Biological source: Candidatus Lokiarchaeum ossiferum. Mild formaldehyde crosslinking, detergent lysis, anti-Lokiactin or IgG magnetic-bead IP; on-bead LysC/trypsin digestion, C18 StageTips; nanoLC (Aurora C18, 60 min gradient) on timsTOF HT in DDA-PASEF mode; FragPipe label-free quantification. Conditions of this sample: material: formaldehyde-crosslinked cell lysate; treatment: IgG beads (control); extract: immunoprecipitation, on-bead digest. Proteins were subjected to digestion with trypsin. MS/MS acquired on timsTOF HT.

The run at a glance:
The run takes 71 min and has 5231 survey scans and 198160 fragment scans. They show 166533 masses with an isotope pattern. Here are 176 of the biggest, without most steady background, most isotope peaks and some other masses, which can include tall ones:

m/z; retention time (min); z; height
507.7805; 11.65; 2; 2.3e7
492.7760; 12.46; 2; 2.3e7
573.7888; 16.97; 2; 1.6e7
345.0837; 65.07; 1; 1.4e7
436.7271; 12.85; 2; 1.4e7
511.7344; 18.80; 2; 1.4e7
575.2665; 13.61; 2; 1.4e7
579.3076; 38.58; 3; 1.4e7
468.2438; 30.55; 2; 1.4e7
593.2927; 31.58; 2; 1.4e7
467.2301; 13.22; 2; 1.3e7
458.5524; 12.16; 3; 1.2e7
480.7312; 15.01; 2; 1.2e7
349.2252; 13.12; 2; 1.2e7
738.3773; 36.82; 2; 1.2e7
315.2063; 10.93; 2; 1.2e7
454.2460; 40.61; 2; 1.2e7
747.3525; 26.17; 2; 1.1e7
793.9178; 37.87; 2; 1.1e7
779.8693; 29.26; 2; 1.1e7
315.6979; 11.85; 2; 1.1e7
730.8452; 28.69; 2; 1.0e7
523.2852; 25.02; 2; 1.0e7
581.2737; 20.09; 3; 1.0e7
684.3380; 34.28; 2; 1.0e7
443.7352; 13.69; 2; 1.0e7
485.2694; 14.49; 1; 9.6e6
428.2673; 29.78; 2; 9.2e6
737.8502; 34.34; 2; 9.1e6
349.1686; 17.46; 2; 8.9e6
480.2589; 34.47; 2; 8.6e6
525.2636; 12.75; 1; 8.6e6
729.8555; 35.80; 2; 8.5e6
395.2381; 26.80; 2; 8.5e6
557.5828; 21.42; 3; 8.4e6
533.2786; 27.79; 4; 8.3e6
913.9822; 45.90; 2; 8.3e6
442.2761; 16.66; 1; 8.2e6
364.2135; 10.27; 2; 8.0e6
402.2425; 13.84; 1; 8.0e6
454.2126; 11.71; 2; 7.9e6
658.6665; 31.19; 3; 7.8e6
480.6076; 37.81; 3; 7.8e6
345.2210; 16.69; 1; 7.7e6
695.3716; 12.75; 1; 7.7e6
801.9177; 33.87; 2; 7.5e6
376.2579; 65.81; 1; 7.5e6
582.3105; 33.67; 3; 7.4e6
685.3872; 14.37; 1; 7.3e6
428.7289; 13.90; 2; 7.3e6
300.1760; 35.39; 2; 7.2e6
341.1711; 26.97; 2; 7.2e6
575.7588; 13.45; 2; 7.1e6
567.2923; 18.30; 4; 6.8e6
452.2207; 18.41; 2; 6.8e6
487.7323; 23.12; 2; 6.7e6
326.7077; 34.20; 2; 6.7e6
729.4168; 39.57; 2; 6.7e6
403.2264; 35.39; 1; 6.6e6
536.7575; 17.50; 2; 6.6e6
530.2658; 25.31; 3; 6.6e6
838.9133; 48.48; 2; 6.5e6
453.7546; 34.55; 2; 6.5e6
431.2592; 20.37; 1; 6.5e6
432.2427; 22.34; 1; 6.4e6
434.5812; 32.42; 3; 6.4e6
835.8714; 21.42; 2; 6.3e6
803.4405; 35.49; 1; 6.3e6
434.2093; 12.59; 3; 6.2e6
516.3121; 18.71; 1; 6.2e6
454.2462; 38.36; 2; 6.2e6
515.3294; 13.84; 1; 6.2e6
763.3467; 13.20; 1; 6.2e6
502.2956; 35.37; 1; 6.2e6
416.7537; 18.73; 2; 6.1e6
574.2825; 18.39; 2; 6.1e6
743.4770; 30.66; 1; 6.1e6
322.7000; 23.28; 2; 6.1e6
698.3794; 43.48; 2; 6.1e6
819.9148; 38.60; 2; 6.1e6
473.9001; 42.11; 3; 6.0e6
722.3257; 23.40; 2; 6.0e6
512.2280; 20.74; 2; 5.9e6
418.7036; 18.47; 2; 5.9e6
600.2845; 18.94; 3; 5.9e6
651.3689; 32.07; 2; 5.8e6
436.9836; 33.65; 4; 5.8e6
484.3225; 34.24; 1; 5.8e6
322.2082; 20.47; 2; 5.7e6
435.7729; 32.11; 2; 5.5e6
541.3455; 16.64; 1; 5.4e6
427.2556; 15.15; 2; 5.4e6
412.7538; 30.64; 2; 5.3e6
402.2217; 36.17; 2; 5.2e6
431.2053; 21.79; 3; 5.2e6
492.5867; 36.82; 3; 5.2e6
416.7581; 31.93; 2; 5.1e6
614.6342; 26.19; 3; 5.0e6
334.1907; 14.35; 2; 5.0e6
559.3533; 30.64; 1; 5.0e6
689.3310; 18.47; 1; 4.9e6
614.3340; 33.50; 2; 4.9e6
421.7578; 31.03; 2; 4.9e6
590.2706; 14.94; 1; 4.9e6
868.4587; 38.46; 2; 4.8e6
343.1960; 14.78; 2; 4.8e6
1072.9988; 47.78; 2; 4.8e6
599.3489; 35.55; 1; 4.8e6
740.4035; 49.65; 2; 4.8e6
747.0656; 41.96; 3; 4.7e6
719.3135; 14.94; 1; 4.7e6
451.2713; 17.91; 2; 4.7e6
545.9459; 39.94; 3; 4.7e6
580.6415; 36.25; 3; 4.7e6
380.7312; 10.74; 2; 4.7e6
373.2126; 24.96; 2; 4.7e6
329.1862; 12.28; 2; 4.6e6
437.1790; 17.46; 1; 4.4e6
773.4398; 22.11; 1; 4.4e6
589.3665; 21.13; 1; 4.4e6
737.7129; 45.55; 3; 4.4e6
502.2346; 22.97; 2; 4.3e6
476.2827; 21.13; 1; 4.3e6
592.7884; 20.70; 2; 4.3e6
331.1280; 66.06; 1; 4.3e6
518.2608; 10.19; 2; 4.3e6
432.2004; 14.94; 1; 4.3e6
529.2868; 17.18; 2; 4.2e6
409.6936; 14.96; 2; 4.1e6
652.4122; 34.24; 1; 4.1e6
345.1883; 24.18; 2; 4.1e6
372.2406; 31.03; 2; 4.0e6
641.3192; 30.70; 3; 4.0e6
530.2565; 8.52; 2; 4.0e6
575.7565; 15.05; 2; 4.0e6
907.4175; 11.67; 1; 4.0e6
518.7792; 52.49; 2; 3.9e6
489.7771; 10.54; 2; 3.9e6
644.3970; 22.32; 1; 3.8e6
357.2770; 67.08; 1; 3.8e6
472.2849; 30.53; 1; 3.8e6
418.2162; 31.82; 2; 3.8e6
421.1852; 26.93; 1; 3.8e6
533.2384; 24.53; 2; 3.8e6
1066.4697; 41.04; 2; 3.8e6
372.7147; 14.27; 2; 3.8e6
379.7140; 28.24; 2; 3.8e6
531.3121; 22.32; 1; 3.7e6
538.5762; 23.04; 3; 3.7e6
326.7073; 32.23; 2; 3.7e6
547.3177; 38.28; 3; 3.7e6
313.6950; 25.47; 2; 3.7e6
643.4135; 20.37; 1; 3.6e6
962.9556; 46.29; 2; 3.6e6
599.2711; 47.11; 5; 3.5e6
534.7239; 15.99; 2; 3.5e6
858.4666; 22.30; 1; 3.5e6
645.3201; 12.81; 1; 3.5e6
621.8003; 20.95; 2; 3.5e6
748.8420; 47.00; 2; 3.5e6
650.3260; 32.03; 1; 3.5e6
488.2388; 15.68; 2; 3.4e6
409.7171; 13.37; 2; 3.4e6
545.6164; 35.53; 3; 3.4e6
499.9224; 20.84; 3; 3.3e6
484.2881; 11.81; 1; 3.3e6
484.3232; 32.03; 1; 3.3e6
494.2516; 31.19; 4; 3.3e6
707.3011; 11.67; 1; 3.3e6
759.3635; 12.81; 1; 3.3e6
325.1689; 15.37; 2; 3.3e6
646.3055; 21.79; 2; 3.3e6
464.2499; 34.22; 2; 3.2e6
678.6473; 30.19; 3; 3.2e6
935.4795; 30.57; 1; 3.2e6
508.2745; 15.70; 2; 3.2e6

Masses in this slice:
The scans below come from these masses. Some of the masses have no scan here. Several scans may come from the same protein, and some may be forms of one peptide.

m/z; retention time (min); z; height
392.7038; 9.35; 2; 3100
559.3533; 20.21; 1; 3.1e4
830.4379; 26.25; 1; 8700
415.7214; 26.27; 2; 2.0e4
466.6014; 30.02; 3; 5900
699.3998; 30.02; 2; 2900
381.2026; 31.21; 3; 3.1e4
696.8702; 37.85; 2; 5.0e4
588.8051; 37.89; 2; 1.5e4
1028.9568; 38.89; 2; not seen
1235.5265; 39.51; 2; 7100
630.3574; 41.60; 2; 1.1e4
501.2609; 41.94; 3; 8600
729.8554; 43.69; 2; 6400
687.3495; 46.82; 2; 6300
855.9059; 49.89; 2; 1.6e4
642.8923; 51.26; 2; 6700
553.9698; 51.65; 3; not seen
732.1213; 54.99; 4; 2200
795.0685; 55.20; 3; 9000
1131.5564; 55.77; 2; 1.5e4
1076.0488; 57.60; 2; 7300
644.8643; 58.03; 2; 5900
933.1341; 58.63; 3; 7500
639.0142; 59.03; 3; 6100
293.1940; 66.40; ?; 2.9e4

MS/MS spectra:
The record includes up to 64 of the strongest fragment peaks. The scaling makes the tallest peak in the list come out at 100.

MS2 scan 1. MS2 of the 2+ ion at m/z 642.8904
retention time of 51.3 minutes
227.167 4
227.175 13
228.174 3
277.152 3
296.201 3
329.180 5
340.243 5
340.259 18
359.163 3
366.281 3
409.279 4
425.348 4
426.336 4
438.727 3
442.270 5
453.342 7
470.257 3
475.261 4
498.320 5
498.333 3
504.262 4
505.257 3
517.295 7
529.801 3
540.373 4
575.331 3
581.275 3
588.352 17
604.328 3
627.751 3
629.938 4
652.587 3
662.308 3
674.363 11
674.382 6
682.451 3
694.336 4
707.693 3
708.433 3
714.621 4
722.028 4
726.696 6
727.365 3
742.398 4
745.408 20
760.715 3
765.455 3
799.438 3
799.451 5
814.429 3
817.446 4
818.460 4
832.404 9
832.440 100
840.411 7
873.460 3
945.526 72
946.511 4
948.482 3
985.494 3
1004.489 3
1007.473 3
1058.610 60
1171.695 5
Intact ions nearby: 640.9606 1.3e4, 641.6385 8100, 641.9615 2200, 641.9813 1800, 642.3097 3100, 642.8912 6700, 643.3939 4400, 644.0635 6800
Ion assignments: {"y4": 504.262, "y6 +AV": 674.363, "y7 +A": 745.408, "y8 +S": 832.440, "y9 +I": 945.526, "y10 +L": 1058.610, "y10++": 529.801, "y11 +L": 1171.695, "b2 +IL": 227.175, "b3 +L": 340.259, "b4 +I": 453.342, "b5 +S": 540.373, "b7 +AA": 682.451, "y6-NH3++": 329.180, "y8-H2O": 814.429, "a4": 425.348}
Likeliest peptide: ILLISAAVEVEK
P(correct): 0.99
Could also be: n/a
Source protein: Thermosome subunit alpha (NEF87_003649, A0ABY6HV21)

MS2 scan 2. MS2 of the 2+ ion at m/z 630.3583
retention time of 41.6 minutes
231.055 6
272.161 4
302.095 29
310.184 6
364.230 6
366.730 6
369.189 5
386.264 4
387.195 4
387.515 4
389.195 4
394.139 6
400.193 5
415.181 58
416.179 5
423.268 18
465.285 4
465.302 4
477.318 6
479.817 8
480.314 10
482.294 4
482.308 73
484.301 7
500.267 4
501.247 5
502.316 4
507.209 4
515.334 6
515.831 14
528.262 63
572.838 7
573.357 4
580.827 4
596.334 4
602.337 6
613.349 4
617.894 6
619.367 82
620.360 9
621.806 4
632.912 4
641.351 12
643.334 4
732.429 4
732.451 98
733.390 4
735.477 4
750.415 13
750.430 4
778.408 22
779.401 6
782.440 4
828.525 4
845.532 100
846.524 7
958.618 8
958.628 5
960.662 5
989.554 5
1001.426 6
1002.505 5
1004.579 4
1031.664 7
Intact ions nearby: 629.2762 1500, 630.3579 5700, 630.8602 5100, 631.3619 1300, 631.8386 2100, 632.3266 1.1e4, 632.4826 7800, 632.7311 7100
Ion assignments: {"y4": 482.308, "y5 +H": 619.367, "y5++": 310.184, "y6 +L": 732.451, "y6++": 366.730, "y7 +I": 845.532, "y7++": 423.268, "y8 +I": 958.618, "y8++": 479.817, "y9++ +A": 515.334, "y10++ +D": 572.838, "b3 +DDA": 302.095, "b4 +I": 415.181, "b5 +I": 528.262, "b6 +L": 641.351, "b7 +H": 778.408, "y4-NH3": 465.285, "y5-NH3": 602.337, "a5": 500.267, "a7": 750.415, "internal ILH": 364.230, "internal IILH": 477.318}
Likeliest peptide: DDAIILHPLPR
P(correct): 0.99
Could also be: n/a
Source protein: Aspartate carbamoyltransferase (pyrB, A0ABY6HQW9)

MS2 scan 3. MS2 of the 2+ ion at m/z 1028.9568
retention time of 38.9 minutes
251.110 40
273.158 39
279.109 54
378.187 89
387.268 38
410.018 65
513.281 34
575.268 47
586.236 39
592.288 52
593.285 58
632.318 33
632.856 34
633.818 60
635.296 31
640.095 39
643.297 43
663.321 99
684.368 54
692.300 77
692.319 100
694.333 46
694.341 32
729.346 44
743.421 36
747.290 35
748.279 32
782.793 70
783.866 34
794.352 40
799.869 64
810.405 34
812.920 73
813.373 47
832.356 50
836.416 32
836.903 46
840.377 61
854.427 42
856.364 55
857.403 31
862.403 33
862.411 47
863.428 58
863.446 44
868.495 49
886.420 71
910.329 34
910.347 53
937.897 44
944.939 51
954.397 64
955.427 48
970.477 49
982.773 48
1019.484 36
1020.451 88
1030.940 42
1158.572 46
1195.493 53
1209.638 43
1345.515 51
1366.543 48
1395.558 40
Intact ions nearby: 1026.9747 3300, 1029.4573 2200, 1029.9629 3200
Ion assignments: {"y6": 635.296, "y7 +G": 692.319, "y9 +GI": 862.411, "y16++": 840.377, "y18++ +MV": 955.427, "b3 +FMV": 378.187, "b5 +VD": 592.288, "b6 +A": 663.321, "b10": 1195.493, "precursor-NH3++": 1020.451}
Likeliest peptide: FMVVDAENC[Carbamidomethyl]EGIGNGETSK
P(correct): 0.90
Could also be: n/a
Source protein: YkgJ family cysteine cluster protein (NEF87_002833, A0ABY6HT71)

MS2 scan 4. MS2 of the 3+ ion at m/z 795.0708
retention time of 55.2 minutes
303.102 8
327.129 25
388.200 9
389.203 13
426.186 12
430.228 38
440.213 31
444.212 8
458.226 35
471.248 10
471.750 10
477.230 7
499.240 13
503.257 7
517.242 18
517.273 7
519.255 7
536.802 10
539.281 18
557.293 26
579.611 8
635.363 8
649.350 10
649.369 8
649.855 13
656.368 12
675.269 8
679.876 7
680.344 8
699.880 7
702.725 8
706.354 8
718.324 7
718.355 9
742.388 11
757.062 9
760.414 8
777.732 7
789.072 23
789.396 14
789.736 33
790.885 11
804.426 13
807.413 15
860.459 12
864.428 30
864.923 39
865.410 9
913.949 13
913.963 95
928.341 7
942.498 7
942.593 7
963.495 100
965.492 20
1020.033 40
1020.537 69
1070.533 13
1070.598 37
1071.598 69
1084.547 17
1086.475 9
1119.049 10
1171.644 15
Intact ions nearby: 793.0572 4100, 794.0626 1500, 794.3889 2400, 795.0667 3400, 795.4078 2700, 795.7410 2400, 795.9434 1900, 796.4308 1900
Ion assignments: {"y7": 804.426, "y8++ +H": 471.248, "y11++ +RSI": 649.350, "y13++ +AD": 742.388, "y15++ +DE": 864.428, "y16++ +V": 913.963, "y17++ +V": 963.495, "y18++ +L": 1020.033, "y19++ +E": 1084.547, "b5": 458.226, "b6 +V": 557.293, "b7 +V": 656.368, "b11": 1086.475, "b21++": 1119.049, "b4-H2O": 327.129, "b5-H2O": 440.213, "b6-H2O": 539.281, "a5": 430.228, "precursor-H2O+++": 789.072, "precursor-NH3+++": 789.396, "y8++ isotope": 471.750, "y11++ isotope": 649.855, "precursor-NH3+++ isotope": 789.736, "y15++ isotope": 864.923, "y18++ isotope": 1020.537}
Likeliest peptide: GGTELVVDEADRSIHDALC[Carbamidomethyl]VVK
P(correct): 0.90
Could also be: n/a
Source protein: Thermosome subunit alpha (NEF87_003649, A0ABY6HV21)

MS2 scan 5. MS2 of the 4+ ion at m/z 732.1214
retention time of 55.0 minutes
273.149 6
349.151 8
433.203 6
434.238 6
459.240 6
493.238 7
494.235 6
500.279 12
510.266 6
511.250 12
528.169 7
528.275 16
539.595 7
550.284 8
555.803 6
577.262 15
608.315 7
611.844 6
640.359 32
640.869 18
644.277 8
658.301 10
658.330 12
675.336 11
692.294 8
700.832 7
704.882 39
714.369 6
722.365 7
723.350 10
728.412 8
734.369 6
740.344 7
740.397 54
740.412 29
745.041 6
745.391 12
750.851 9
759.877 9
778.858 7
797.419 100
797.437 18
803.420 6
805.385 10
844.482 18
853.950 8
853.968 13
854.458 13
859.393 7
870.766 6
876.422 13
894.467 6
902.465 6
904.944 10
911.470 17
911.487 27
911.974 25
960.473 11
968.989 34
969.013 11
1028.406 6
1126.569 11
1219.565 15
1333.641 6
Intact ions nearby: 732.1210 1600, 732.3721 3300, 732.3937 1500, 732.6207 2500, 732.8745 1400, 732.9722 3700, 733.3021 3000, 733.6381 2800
Ion assignments: {"y7": 844.482, "y11++": 611.844, "y12++ +G": 640.359, "y13++ +E": 704.882, "y14++ +A": 740.397, "y15++ +N": 797.419, "y16++ +L": 853.968, "y17++ +D": 911.470, "y18++ +D": 968.989, "b6": 528.275, "b7 +F": 675.336, "b9 +SN": 876.422, "b12 +LDD": 1219.565, "b23++": 1126.569, "y17-H2O++": 902.465, "y18-NH3++": 960.473, "b6-H2O": 510.266, "b6-NH3": 511.250, "b7-NH3": 658.330, "b9-NH3": 859.393, "a6": 500.279, "internal FSN": 349.151, "y17++ isotope": 911.974}
Likeliest peptide: ATGANIFSNLDDLNAEGLGHAGLIEERK
P(correct): 0.90
Could also be: n/a
Source protein: Thermosome subunit alpha (NEF87_003649, A0ABY6HV21)

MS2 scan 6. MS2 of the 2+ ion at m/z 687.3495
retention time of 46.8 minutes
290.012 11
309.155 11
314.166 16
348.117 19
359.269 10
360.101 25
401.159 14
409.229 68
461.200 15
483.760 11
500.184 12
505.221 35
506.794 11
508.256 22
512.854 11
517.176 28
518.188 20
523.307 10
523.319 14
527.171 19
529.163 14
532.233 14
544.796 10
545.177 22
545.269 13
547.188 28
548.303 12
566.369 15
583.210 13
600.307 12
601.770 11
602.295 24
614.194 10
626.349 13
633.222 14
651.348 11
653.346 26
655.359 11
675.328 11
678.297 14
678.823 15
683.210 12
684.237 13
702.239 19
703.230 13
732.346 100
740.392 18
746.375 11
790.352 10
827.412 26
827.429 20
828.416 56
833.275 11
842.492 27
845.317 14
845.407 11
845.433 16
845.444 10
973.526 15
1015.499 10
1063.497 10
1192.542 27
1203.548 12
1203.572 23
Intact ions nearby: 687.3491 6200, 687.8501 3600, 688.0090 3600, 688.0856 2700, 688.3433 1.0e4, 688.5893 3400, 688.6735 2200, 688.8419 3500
Ion assignments: {"y3 +LVK": 359.269, "y7": 842.492, "y8 +M": 973.526, "y10 +DD": 1203.572, "y10++": 602.295, "b4": 401.159, "precursor-NH3++": 678.823}
Likeliest peptide: GIDDMAQHFLVK
P(correct): 0.90
Could also be: n/a
Source protein: Thermosome subunit alpha (NEF87_003649, A0ABY6HV21)

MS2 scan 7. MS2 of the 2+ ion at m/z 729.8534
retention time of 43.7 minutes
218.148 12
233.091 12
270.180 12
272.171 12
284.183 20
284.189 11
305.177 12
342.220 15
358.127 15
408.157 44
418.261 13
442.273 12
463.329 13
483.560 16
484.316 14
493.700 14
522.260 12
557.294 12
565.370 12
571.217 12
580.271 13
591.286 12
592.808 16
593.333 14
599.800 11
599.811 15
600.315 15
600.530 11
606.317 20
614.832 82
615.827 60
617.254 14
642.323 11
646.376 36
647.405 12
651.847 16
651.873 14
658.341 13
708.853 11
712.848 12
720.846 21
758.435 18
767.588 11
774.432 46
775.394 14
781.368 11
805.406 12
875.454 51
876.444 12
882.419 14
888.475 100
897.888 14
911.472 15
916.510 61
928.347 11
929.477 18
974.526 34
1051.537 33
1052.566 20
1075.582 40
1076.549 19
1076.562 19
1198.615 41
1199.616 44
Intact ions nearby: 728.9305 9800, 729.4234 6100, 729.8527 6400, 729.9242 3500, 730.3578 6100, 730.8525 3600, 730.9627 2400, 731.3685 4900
Ion assignments: {"y2 +AK": 218.148, "y3 +S": 305.177, "y4 +I": 418.261, "y6 +DI": 646.376, "y7 +Q": 774.432, "y8 +N": 888.475, "y9 +Y": 1051.537, "y10 +F": 1198.615, "y10++": 599.811, "b3 +MEF": 408.157, "b4 +Y": 571.217, "b7 +NQD": 928.347, "y10-NH3++": 591.286, "a2": 233.091, "precursor-H2O++": 720.846, "y10++ isotope": 600.315, "y10 isotope": 1199.616}
Likeliest peptide: MEFYNQDIISAK
P(correct): 0.99
Could also be: n/a
Source protein: Aspartate carbamoyltransferase (pyrB, A0ABY6HQW9)

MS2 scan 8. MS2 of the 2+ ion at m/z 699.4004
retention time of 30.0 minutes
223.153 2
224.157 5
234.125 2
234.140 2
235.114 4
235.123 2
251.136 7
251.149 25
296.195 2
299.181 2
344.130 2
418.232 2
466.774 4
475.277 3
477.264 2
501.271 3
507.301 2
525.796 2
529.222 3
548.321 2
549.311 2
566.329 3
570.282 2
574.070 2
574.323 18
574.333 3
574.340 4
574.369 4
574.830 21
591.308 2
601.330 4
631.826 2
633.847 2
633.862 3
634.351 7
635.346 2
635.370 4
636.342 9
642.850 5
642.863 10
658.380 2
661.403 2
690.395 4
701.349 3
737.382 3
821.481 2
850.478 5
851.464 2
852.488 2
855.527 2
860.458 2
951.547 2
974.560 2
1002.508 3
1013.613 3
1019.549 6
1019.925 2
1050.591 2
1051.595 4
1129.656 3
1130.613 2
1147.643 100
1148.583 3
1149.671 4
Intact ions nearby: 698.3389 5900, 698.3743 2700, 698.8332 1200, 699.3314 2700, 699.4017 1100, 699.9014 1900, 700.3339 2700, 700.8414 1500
Ion assignments: {"y4": 507.301, "y5 +E": 636.342, "y6 +T": 737.382, "y7 +I": 850.478, "y8++ +V": 475.277, "y9 +T": 1050.591, "y9++": 525.796, "y10 +P": 1147.643, "y10++": 574.323, "y11++ +H": 642.863, "b2 +IH": 251.149, "b5 +PTV": 548.321, "b6 +I": 661.403, "y10-H2O": 1129.656, "y10-NH3": 1130.613, "y11-H2O++": 633.847, "y11-NH3++": 634.351, "a2": 223.153, "precursor-H2O++": 690.395}
Likeliest peptide: IHPTVITEGFRK
P(correct): 0.99
Could also be: n/a
Source protein: Thermosome subunit alpha (NEF87_003649, A0ABY6HV21)

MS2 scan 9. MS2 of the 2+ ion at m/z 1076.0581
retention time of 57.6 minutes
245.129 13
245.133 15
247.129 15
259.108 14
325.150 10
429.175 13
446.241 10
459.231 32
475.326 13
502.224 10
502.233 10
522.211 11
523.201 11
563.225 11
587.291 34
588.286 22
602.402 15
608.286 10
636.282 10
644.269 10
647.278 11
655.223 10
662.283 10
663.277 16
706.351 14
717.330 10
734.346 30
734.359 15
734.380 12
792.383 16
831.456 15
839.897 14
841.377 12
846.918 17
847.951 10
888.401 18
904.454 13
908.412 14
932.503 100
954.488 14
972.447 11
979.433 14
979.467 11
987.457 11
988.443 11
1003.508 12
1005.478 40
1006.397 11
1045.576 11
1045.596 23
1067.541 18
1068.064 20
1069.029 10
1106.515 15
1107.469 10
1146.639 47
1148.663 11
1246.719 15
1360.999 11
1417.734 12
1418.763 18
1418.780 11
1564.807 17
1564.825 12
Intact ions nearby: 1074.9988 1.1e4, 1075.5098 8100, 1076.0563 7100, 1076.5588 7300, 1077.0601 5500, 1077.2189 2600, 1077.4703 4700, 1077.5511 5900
Ion assignments: {"y8": 831.456, "y9 +T": 932.503, "y10 +I": 1045.596, "y11 +T": 1146.639, "y14 +GDV": 1417.734, "y15 +F": 1564.825, "y17++ +DQ": 904.454, "b2 +ML": 245.133, "b4 +VD": 459.231, "b5 +Q": 587.291, "b6 +F": 734.359, "b9 +GDV": 1005.478, "b10 +T": 1106.515, "b6-NH3": 717.330, "b8-H2O": 888.401, "b9-H2O": 987.457, "b9-NH3": 988.443, "precursor-NH3++": 1067.541}
Likeliest peptide: MLVDQFGDVTITNDGATILK
P(correct): 0.90
Could also be: n/a
Source protein: Thermosome subunit alpha (NEF87_003649, A0ABY6HV21)

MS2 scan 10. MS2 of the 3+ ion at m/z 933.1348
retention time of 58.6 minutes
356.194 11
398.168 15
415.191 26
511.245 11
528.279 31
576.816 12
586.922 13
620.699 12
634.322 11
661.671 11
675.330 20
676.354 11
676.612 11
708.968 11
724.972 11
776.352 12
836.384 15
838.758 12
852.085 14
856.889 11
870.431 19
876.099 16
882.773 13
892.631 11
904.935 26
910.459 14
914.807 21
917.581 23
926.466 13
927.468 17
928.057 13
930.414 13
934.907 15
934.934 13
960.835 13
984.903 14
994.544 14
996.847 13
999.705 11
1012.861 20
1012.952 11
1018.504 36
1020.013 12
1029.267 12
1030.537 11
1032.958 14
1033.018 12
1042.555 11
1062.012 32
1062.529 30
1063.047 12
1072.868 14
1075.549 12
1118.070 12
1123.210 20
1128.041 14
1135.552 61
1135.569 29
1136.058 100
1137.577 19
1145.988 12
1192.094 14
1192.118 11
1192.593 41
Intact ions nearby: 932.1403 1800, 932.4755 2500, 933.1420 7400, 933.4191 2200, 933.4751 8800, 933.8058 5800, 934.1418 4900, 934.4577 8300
Relative to scan 5, this peptide measures about 128.07 Da lighter. The peaks in common include scan 5's b6. Shifted by that mass, divided by the ion's charge: scan 5's y14++ to 676.354 (y13++ here), y18++ to 904.935 (y17++ here).
Ion assignments: {"y13++": 676.354, "y17++": 904.935, "y19++ +NL": 1018.504, "y20++ +S": 1062.012, "y21++ +F": 1135.552, "y22++ +I": 1192.094, "b5": 415.191, "b6 +I": 528.279, "b5-NH3": 398.168, "b6-NH3": 511.245, "precursor-NH3+++": 927.468, "internal GANI": 356.194, "y21++ isotope": 1136.058}
Likeliest peptide: ATGANIFSNLDDLNAEGLGHAGLIEER
P(correct): 0.60
Could also be: n/a
Source protein: Thermosome subunit alpha (NEF87_003649, A0ABY6HV21), if the peptide is right

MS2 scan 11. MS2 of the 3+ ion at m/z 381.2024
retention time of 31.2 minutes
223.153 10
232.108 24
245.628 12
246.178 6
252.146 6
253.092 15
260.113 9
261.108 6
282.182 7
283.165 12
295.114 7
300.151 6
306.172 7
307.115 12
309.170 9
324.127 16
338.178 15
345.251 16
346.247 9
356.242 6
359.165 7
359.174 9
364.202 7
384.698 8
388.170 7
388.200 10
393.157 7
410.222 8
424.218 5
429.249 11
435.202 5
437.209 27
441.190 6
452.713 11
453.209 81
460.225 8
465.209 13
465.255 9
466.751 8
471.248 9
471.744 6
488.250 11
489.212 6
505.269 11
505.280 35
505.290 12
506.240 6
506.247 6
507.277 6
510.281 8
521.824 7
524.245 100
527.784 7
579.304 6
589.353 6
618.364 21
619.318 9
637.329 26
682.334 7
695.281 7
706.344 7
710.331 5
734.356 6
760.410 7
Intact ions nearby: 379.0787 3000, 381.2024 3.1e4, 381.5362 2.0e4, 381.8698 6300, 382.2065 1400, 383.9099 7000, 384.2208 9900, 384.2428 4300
Ion assignments: {"y2 +VK": 246.178, "y3 +V": 345.251, "y4 +C[Carbamidomethyl]": 505.280, "y5 +L": 618.364, "y8++ +HDA": 471.248, "y9++ +I": 527.784, "b3 +SIH": 338.178, "b4 +D": 453.209, "b5 +A": 524.245, "b6 +L": 637.329, "y4-NH3": 488.250, "b4-H2O": 435.202, "b5-H2O": 506.240, "b6-H2O": 619.318, "internal HD": 253.092, "internal HDA": 324.127, "internal C[Carbamidomethyl]VV": 359.174}
Likeliest peptide: SIHDALC[Carbamidomethyl]VVK
P(correct): 0.99
Could also be: n/a
Source protein: Thermosome subunit alpha (NEF87_003649, A0ABY6HV21)

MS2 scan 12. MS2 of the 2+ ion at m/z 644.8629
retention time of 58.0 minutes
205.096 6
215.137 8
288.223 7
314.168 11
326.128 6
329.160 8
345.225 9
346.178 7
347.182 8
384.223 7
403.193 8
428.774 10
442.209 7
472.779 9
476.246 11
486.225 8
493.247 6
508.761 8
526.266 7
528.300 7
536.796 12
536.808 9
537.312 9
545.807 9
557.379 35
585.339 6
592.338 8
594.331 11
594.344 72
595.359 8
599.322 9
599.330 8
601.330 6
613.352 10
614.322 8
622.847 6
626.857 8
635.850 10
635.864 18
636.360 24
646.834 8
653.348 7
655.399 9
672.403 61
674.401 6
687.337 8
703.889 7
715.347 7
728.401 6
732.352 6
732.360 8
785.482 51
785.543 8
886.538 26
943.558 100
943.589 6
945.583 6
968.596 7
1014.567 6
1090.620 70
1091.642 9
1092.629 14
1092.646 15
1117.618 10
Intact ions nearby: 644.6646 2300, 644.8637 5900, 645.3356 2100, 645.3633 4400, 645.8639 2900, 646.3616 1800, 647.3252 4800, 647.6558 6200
Ion assignments: {"y3 +LGR": 345.225, "y5 +LV": 557.379, "y6 +D": 672.403, "y7 +I": 785.482, "y8 +T": 886.538, "y9 +G": 943.558, "y10 +F": 1090.620, "y10++": 545.807, "y11++ +P": 594.344, "b3 +TPF": 346.178, "b4 +G": 403.193, "b7 +TID": 732.352, "y10-H2O++": 536.808, "y10-NH3++": 537.312, "y11-H2O++": 585.339, "b6-H2O": 599.322, "precursor-H2O++": 635.864, "precursor-NH3++": 636.360, "internal FG": 205.096, "internal TI": 215.137}
Likeliest peptide: TPFGTIDLVLGR
P(correct): 0.99
Could also be: n/a
Source protein: YkgJ family cysteine cluster protein (NEF87_002833, A0ABY6HT71)

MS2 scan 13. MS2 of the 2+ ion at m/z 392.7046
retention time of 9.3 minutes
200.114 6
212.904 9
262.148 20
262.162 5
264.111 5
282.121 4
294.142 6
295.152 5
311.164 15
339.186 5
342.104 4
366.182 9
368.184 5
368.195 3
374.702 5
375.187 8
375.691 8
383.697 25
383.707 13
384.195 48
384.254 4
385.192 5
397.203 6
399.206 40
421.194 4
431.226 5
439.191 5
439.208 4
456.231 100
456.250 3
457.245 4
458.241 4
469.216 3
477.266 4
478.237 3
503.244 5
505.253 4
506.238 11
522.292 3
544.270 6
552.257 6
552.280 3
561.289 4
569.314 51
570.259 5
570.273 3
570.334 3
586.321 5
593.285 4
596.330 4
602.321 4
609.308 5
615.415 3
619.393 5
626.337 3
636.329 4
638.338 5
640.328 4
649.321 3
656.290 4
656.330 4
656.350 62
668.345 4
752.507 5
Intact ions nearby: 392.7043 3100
Ion assignments: {"y2 +SR": 262.148, "y3 +H": 399.206, "y4 +G": 456.231, "y5 +L": 569.314, "y6 +S": 656.350, "y4-NH3": 439.208, "y5-NH3": 552.280, "y6-H2O": 638.338, "b4-H2O": 368.195, "b5-H2O": 505.253, "b5-NH3": 506.238, "precursor-H2O++": 383.697, "precursor-NH3++": 384.195, "internal GHS-H2O": 264.111, "internal GHS": 282.121}
Likeliest peptide: QSLGHSR
P(correct): 0.99
Could also be: n/a
Source protein: Hornerin (HRNR, Q86YZ3, Homo sapiens), a common contaminant

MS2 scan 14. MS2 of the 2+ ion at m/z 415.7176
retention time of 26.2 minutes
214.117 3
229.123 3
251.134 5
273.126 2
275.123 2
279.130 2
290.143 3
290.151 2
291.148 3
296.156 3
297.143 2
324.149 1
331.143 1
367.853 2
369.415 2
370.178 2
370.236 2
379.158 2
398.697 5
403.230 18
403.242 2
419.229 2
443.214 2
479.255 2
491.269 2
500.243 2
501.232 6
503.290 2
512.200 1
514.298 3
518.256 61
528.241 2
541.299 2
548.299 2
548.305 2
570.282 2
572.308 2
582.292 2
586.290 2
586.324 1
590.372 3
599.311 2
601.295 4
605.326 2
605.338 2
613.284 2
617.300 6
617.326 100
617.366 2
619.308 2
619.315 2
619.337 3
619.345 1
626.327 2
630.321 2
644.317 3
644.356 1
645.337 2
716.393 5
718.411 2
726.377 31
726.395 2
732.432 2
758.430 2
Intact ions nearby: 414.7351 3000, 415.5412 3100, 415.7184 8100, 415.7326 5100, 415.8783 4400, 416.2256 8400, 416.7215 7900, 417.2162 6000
Ion assignments: {"y2 +DR": 290.143, "y3 +L": 403.230, "y4 +D": 518.256, "y5 +V": 617.326, "y6 +V": 716.393, "b2 +NV": 214.117, "b5 +VDL": 541.299, "y4-H2O": 500.243, "y4-NH3": 501.232, "y5-H2O": 599.311, "b3-NH3": 296.156, "internal VDLD": 443.214}
Likeliest peptide: NVVDLDR
P(correct): 0.99
Could also be: n/a
Source protein: Thermosome subunit alpha (NEF87_003649, A0ABY6HV21)

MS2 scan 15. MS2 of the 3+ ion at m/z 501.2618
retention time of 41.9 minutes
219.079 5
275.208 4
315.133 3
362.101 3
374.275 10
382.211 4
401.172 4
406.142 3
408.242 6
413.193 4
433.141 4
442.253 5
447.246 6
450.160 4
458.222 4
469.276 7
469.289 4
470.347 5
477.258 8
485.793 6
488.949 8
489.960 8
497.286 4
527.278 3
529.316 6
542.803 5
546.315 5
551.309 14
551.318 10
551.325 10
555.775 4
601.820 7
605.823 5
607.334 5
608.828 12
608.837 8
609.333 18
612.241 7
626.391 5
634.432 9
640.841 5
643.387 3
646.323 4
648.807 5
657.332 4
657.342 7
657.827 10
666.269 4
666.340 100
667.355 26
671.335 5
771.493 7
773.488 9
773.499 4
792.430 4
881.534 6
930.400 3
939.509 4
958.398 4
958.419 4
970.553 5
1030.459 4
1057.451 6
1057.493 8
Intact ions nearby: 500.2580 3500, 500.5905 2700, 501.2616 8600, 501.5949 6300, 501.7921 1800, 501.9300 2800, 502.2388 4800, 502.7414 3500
Ion assignments: {"y2 +KK": 275.208, "y3 +V": 374.275, "y5 +FL": 634.432, "y6 +H": 771.493, "y8++ +AQ": 485.793, "y9++ +M": 551.318, "y10++ +D": 608.828, "y11++ +D": 666.340, "b4": 401.172, "y9-NH3++": 542.803, "y11-H2O++": 657.342, "y11-NH3++": 657.827, "internal DDM": 362.101, "internal QHF": 413.193, "internal DDMA": 433.141, "internal HFLV": 497.286, "y10++ isotope": 609.333}
Likeliest peptide: GIDDMAQHFLVKK
P(correct): 0.99
Could also be: n/a
Source protein: Thermosome subunit alpha (NEF87_003649, A0ABY6HV21)

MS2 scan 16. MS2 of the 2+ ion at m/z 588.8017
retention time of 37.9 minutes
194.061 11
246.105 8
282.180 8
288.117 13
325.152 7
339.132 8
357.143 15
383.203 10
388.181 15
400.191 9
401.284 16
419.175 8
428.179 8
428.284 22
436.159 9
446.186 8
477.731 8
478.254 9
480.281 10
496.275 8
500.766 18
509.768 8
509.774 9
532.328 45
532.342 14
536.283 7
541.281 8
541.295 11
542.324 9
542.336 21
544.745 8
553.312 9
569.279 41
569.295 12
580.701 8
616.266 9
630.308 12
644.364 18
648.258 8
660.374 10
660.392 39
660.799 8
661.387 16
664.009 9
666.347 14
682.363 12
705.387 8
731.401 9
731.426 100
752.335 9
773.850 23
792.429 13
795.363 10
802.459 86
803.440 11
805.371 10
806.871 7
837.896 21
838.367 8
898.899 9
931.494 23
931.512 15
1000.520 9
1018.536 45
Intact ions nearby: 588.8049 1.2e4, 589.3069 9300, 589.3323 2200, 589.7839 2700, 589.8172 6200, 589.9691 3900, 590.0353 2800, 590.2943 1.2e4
Ion assignments: {"y3 +ILR": 401.284, "y4 +M": 532.328, "y5 +Q": 660.392, "y6 +A": 731.426, "y7 +A": 802.459, "y8 +E": 931.494, "y9 +S": 1018.536, "y9++": 509.774, "b3 +SAS": 246.105, "b5 +EA": 446.186, "y9-H2O": 1000.520, "y9-H2O++": 500.766, "y10-H2O++": 536.283, "b4-H2O": 357.143, "b5-H2O": 428.179, "internal ASE": 288.117}
Likeliest peptide: SASEAAQMILR
P(correct): 0.99
Could also be: n/a
Source protein: Thermosome subunit alpha (NEF87_003649, A0ABY6HV21)

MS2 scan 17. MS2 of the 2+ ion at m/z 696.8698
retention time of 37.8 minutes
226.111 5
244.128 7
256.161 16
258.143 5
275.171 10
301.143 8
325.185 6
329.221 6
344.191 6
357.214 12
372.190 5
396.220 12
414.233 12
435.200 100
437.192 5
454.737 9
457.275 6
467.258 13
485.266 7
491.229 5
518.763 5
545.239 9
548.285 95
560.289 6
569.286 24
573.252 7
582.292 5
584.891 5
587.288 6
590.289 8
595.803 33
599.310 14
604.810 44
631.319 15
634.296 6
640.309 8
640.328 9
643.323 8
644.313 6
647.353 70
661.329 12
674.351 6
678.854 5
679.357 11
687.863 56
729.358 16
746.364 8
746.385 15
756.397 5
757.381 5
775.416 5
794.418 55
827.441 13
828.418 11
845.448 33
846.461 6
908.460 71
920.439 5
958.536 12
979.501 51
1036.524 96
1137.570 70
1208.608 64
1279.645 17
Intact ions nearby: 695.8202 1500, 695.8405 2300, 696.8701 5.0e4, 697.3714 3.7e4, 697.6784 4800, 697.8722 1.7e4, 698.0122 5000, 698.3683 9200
Ion assignments: {"y2 +QK": 275.171, "y3 +C[Carbamidomethyl]": 435.200, "y4 +I": 548.285, "y5 +V": 647.353, "y6 +F": 794.418, "y7 +N": 908.460, "y7++": 454.737, "y8 +A": 979.501, "y9 +G": 1036.524, "y9++": 518.763, "y10 +T": 1137.570, "y10++": 569.286, "y11 +A": 1208.608, "y11++": 604.810, "y12 +A": 1279.645, "y12++": 640.328, "b3 +IAA": 256.161, "b4 +T": 357.214, "b5 +G": 414.233, "b6 +A": 485.266, "b7 +N": 599.310, "b8 +F": 746.385, "b9 +V": 845.448, "b10 +I": 958.536, "y2-NH3": 258.143, "y10-H2O++": 560.289, "y11-H2O++": 595.803, "y12-H2O++": 631.319, "b5-H2O": 396.220, "b6-H2O": 467.258, "b7-NH3": 582.292, "b8-NH3": 729.358, "b9-H2O": 827.441, "b9-NH3": 828.418, "a6": 457.275, "precursor-H2O++": 687.863, "internal AAT": 244.128}
Likeliest peptide: IAATGANFVIC[Carbamidomethyl]QK
P(correct): 0.99
Could also be: n/a
Source protein: Thermosome subunit alpha (NEF87_003649, A0ABY6HV21)

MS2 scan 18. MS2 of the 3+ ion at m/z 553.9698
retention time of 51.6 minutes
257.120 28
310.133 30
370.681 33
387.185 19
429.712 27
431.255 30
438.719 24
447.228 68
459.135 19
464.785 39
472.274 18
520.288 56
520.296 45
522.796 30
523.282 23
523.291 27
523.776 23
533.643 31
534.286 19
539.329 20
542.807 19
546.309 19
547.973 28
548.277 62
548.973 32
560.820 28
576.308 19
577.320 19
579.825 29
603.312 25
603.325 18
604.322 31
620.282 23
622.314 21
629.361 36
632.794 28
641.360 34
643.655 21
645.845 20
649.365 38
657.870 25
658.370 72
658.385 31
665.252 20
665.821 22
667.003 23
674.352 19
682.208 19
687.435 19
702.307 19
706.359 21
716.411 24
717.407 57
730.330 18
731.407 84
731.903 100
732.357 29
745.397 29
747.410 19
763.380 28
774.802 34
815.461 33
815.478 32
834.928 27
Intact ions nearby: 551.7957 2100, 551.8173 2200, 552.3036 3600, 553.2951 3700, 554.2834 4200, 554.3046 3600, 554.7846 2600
Against scan 12, the neutral mass is about 371.18 Da heavier. Shared peaks include that scan's b7. Shifted by that mass, divided by the ion's charge: scan 12's y3 to 716.411 (y6 here), y10++ to 731.407 (y13++ here).
Ion assignments: {"y4": 546.309, "y5 +G": 603.325, "y6 +L": 716.411, "y7 +V": 815.478, "y8++ +L": 464.785, "y11++ +TID": 629.361, "y12++ +G": 657.870, "y13++ +F": 731.407, "y14+++ +P": 520.296, "b7": 732.357, "y12-NH3++": 649.365, "precursor-H2O+++": 547.973, "y13++ isotope": 731.903}
Likeliest peptide: TPFGTIDLVLGRQDK
P(correct): 0.99
Could also be: n/a
Source protein: YkgJ family cysteine cluster protein (NEF87_002833, A0ABY6HT71)

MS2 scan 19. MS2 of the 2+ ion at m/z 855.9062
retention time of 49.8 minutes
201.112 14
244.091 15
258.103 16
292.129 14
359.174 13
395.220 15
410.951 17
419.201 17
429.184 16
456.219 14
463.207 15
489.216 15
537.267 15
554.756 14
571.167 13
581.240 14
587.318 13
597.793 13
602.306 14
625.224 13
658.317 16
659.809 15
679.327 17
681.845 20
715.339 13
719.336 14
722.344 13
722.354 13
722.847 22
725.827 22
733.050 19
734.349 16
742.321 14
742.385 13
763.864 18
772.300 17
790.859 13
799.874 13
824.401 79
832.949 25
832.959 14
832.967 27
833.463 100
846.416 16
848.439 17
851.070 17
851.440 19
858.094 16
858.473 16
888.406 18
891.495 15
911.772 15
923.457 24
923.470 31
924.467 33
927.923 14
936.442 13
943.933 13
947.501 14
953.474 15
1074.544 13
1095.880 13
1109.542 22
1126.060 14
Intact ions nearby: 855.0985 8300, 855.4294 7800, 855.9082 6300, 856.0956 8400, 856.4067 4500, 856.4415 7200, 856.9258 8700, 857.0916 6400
Ion assignments: {"y6": 824.401, "y7 +V": 923.470, "y8 +W": 1109.542, "b3 +IMN": 359.174, "y12-NH3++": 790.859, "y7 isotope": 924.467}
Likeliest peptide: IMNENWVFIEQC[Carbamidomethyl]K
P(correct): 0.90
Could also be: n/a
Source protein: Thermosome subunit alpha (NEF87_003649, A0ABY6HV21)

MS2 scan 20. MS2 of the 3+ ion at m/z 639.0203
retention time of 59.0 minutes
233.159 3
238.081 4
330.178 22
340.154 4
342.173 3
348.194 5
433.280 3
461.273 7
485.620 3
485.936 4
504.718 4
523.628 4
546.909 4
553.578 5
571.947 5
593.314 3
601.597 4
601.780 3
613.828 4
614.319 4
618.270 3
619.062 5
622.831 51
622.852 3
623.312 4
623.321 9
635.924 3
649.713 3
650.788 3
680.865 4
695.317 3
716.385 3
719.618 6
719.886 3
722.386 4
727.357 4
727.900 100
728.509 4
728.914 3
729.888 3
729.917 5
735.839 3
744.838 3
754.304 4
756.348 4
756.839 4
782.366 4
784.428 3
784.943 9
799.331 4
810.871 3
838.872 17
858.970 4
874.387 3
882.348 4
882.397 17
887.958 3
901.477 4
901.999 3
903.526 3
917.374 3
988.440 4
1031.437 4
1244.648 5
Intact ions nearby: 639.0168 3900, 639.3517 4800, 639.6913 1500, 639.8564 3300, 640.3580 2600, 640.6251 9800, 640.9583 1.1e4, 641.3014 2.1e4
Ion assignments: {"y10": 1244.648, "y10++": 622.831, "y12++ +PL": 727.900, "y13++ +I": 784.428, "y15++ +SF": 901.477, "b3 +LSF": 348.194, "b4 +I": 461.273, "y10-NH3++": 614.319, "b3-H2O": 330.178, "a4": 433.280}
Likeliest peptide: LSFIPLPQNHYIFIGR
P(correct): 0.90
Could also be: n/a
Source protein: FHA domain-containing protein (NEF87_001988, A0ABY6HQB2)

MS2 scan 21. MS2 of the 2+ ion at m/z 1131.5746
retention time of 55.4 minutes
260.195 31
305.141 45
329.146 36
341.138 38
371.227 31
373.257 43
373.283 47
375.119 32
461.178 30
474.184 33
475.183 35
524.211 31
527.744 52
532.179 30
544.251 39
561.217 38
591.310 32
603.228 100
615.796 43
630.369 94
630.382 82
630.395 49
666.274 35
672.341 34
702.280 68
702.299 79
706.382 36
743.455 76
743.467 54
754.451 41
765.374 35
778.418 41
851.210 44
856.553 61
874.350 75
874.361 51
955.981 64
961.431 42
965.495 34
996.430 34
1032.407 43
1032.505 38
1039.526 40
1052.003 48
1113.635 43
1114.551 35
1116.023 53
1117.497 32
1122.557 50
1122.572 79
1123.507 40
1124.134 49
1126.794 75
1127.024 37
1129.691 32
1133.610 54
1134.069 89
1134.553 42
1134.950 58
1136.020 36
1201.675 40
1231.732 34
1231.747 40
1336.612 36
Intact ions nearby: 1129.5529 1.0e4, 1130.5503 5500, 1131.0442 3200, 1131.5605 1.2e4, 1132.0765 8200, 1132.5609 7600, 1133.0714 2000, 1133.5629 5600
Ion assignments: {"y2 +LK": 260.195, "y3 +L": 373.283, "y6 +AGE": 630.382, "y7 +L": 743.467, "y8 +I": 856.553, "y11 +SSV": 1129.691, "b4": 474.184, "b5 +E": 603.228, "b6 +V": 702.299, "b8 +GD": 874.350, "b10 +GT": 1032.407, "precursor-H2O++": 1122.572, "internal VGDG": 329.146}
Likeliest peptide: TQDEEVGDGTTSSVILAGELLK
P(correct): 0.99
Could also be: n/a
Source protein: Thermosome subunit alpha (NEF87_003649, A0ABY6HV21)

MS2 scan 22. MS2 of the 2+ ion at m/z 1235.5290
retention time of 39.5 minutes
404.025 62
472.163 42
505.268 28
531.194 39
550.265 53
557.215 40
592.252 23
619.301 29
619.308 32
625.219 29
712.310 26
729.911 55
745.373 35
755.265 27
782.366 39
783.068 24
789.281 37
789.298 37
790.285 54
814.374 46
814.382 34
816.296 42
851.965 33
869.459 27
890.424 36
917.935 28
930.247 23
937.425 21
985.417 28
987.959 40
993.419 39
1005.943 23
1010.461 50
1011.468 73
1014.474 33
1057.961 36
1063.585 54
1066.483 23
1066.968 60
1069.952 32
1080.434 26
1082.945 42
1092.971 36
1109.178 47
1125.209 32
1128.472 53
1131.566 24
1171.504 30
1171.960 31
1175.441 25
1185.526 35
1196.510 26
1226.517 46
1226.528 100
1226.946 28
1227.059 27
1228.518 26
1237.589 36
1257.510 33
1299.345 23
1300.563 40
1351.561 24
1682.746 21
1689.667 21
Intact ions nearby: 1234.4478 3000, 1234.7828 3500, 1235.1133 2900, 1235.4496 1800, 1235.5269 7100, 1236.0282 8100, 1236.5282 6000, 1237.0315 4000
Ion assignments: {"y4": 505.268, "y5 +N": 619.308, "y6 +Y": 782.366, "y8 +PM": 1010.461, "y10 +SC[Carbamidomethyl]": 1257.510, "y17++": 1005.943, "b5": 531.194, "b7 +EE": 789.298, "b9 +PV": 985.417, "b12 +DLS": 1300.563, "y8-NH3": 993.419, "b11-NH3": 1196.510, "precursor-H2O++": 1226.517}
Likeliest peptide: SENEAEEPVDLSC[Carbamidomethyl]PMYNQTEK
P(correct): 0.99
Could also be: n/a
Source protein: YkgJ family cysteine cluster protein (NEF87_002833, A0ABY6HT71)

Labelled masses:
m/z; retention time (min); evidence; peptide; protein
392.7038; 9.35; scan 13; QSLGHSR; HRNR of Homo sapiens, a contaminant
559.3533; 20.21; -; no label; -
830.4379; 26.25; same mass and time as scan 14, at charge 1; NVVDLDR; Thermosome subunit alpha (A0ABY6HV21)
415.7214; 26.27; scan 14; NVVDLDR; Thermosome subunit alpha (A0ABY6HV21)
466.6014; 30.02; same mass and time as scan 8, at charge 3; IHPTVITEGFRK; Thermosome subunit alpha (A0ABY6HV21)
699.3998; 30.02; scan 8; IHPTVITEGFRK; Thermosome subunit alpha (A0ABY6HV21)
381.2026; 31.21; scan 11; SIHDALC[Carbamidomethyl]VVK; Thermosome subunit alpha (A0ABY6HV21)
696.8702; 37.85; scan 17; IAATGANFVIC[Carbamidomethyl]QK; Thermosome subunit alpha (A0ABY6HV21)
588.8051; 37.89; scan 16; SASEAAQMILR; Thermosome subunit alpha (A0ABY6HV21)
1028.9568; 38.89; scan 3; FMVVDAENC[Carbamidomethyl]EGIGNGETSK; YkgJ family cysteine cluster protein (A0ABY6HT71)
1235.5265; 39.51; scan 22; SENEAEEPVDLSC[Carbamidomethyl]PMYNQTEK; YkgJ family cysteine cluster protein (A0ABY6HT71)
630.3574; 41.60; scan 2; DDAIILHPLPR; pyrB
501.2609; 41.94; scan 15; GIDDMAQHFLVKK; Thermosome subunit alpha (A0ABY6HV21)
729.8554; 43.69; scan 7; MEFYNQDIISAK; pyrB
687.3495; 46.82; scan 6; GIDDMAQHFLVK; Thermosome subunit alpha (A0ABY6HV21)
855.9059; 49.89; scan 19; IMNENWVFIEQC[Carbamidomethyl]K; Thermosome subunit alpha (A0ABY6HV21)
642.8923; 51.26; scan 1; ILLISAAVEVEK; Thermosome subunit alpha (A0ABY6HV21)
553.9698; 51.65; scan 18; TPFGTIDLVLGRQDK; YkgJ family cysteine cluster protein (A0ABY6HT71)
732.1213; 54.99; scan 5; ATGANIFSNLDDLNAEGLGHAGLIEERK; Thermosome subunit alpha (A0ABY6HV21)
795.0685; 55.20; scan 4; GGTELVVDEADRSIHDALC[Carbamidomethyl]VVK; Thermosome subunit alpha (A0ABY6HV21)
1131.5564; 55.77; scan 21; TQDEEVGDGTTSSVILAGELLK; Thermosome subunit alpha (A0ABY6HV21)
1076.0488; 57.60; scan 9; MLVDQFGDVTITNDGATILK; Thermosome subunit alpha (A0ABY6HV21)
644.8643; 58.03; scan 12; TPFGTIDLVLGR; YkgJ family cysteine cluster protein (A0ABY6HT71)
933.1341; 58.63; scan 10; ATGANIFSNLDDLNAEGLGHAGLIEER (uncertain); Thermosome subunit alpha (A0ABY6HV21), if the peptide is right
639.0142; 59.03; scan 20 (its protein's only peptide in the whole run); LSFIPLPQNHYIFIGR; FHA domain-containing protein (A0ABY6HQB2) (rests on one peptide)
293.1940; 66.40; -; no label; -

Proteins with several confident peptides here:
- Scans 1, 4, 5, 6, 8, 9, 11, 14, 15, 16, 17, 19 and 21: 13 peptides of Thermosome subunit alpha (NEF87_003649, A0ABY6HV21). These scans cover residues 51-70, 88-109, 119-130, 193-199, 239-250, 283-308, 327-367, 378-399 and 508-518 of its 561 residues. Scan 10 may belong here too.
- Scans 2 and 7: 2 peptides of Aspartate carbamoyltransferase (pyrB, A0ABY6HQW9). These scans cover residues 14-25 and 271-281 of its 321 residues.
- Scans 3, 12, 18 and 22: 4 peptides of YkgJ family cysteine cluster protein (NEF87_002833, A0ABY6HT71). These scans cover residues 55-69, 79-99 and 123-141 of its 213 residues.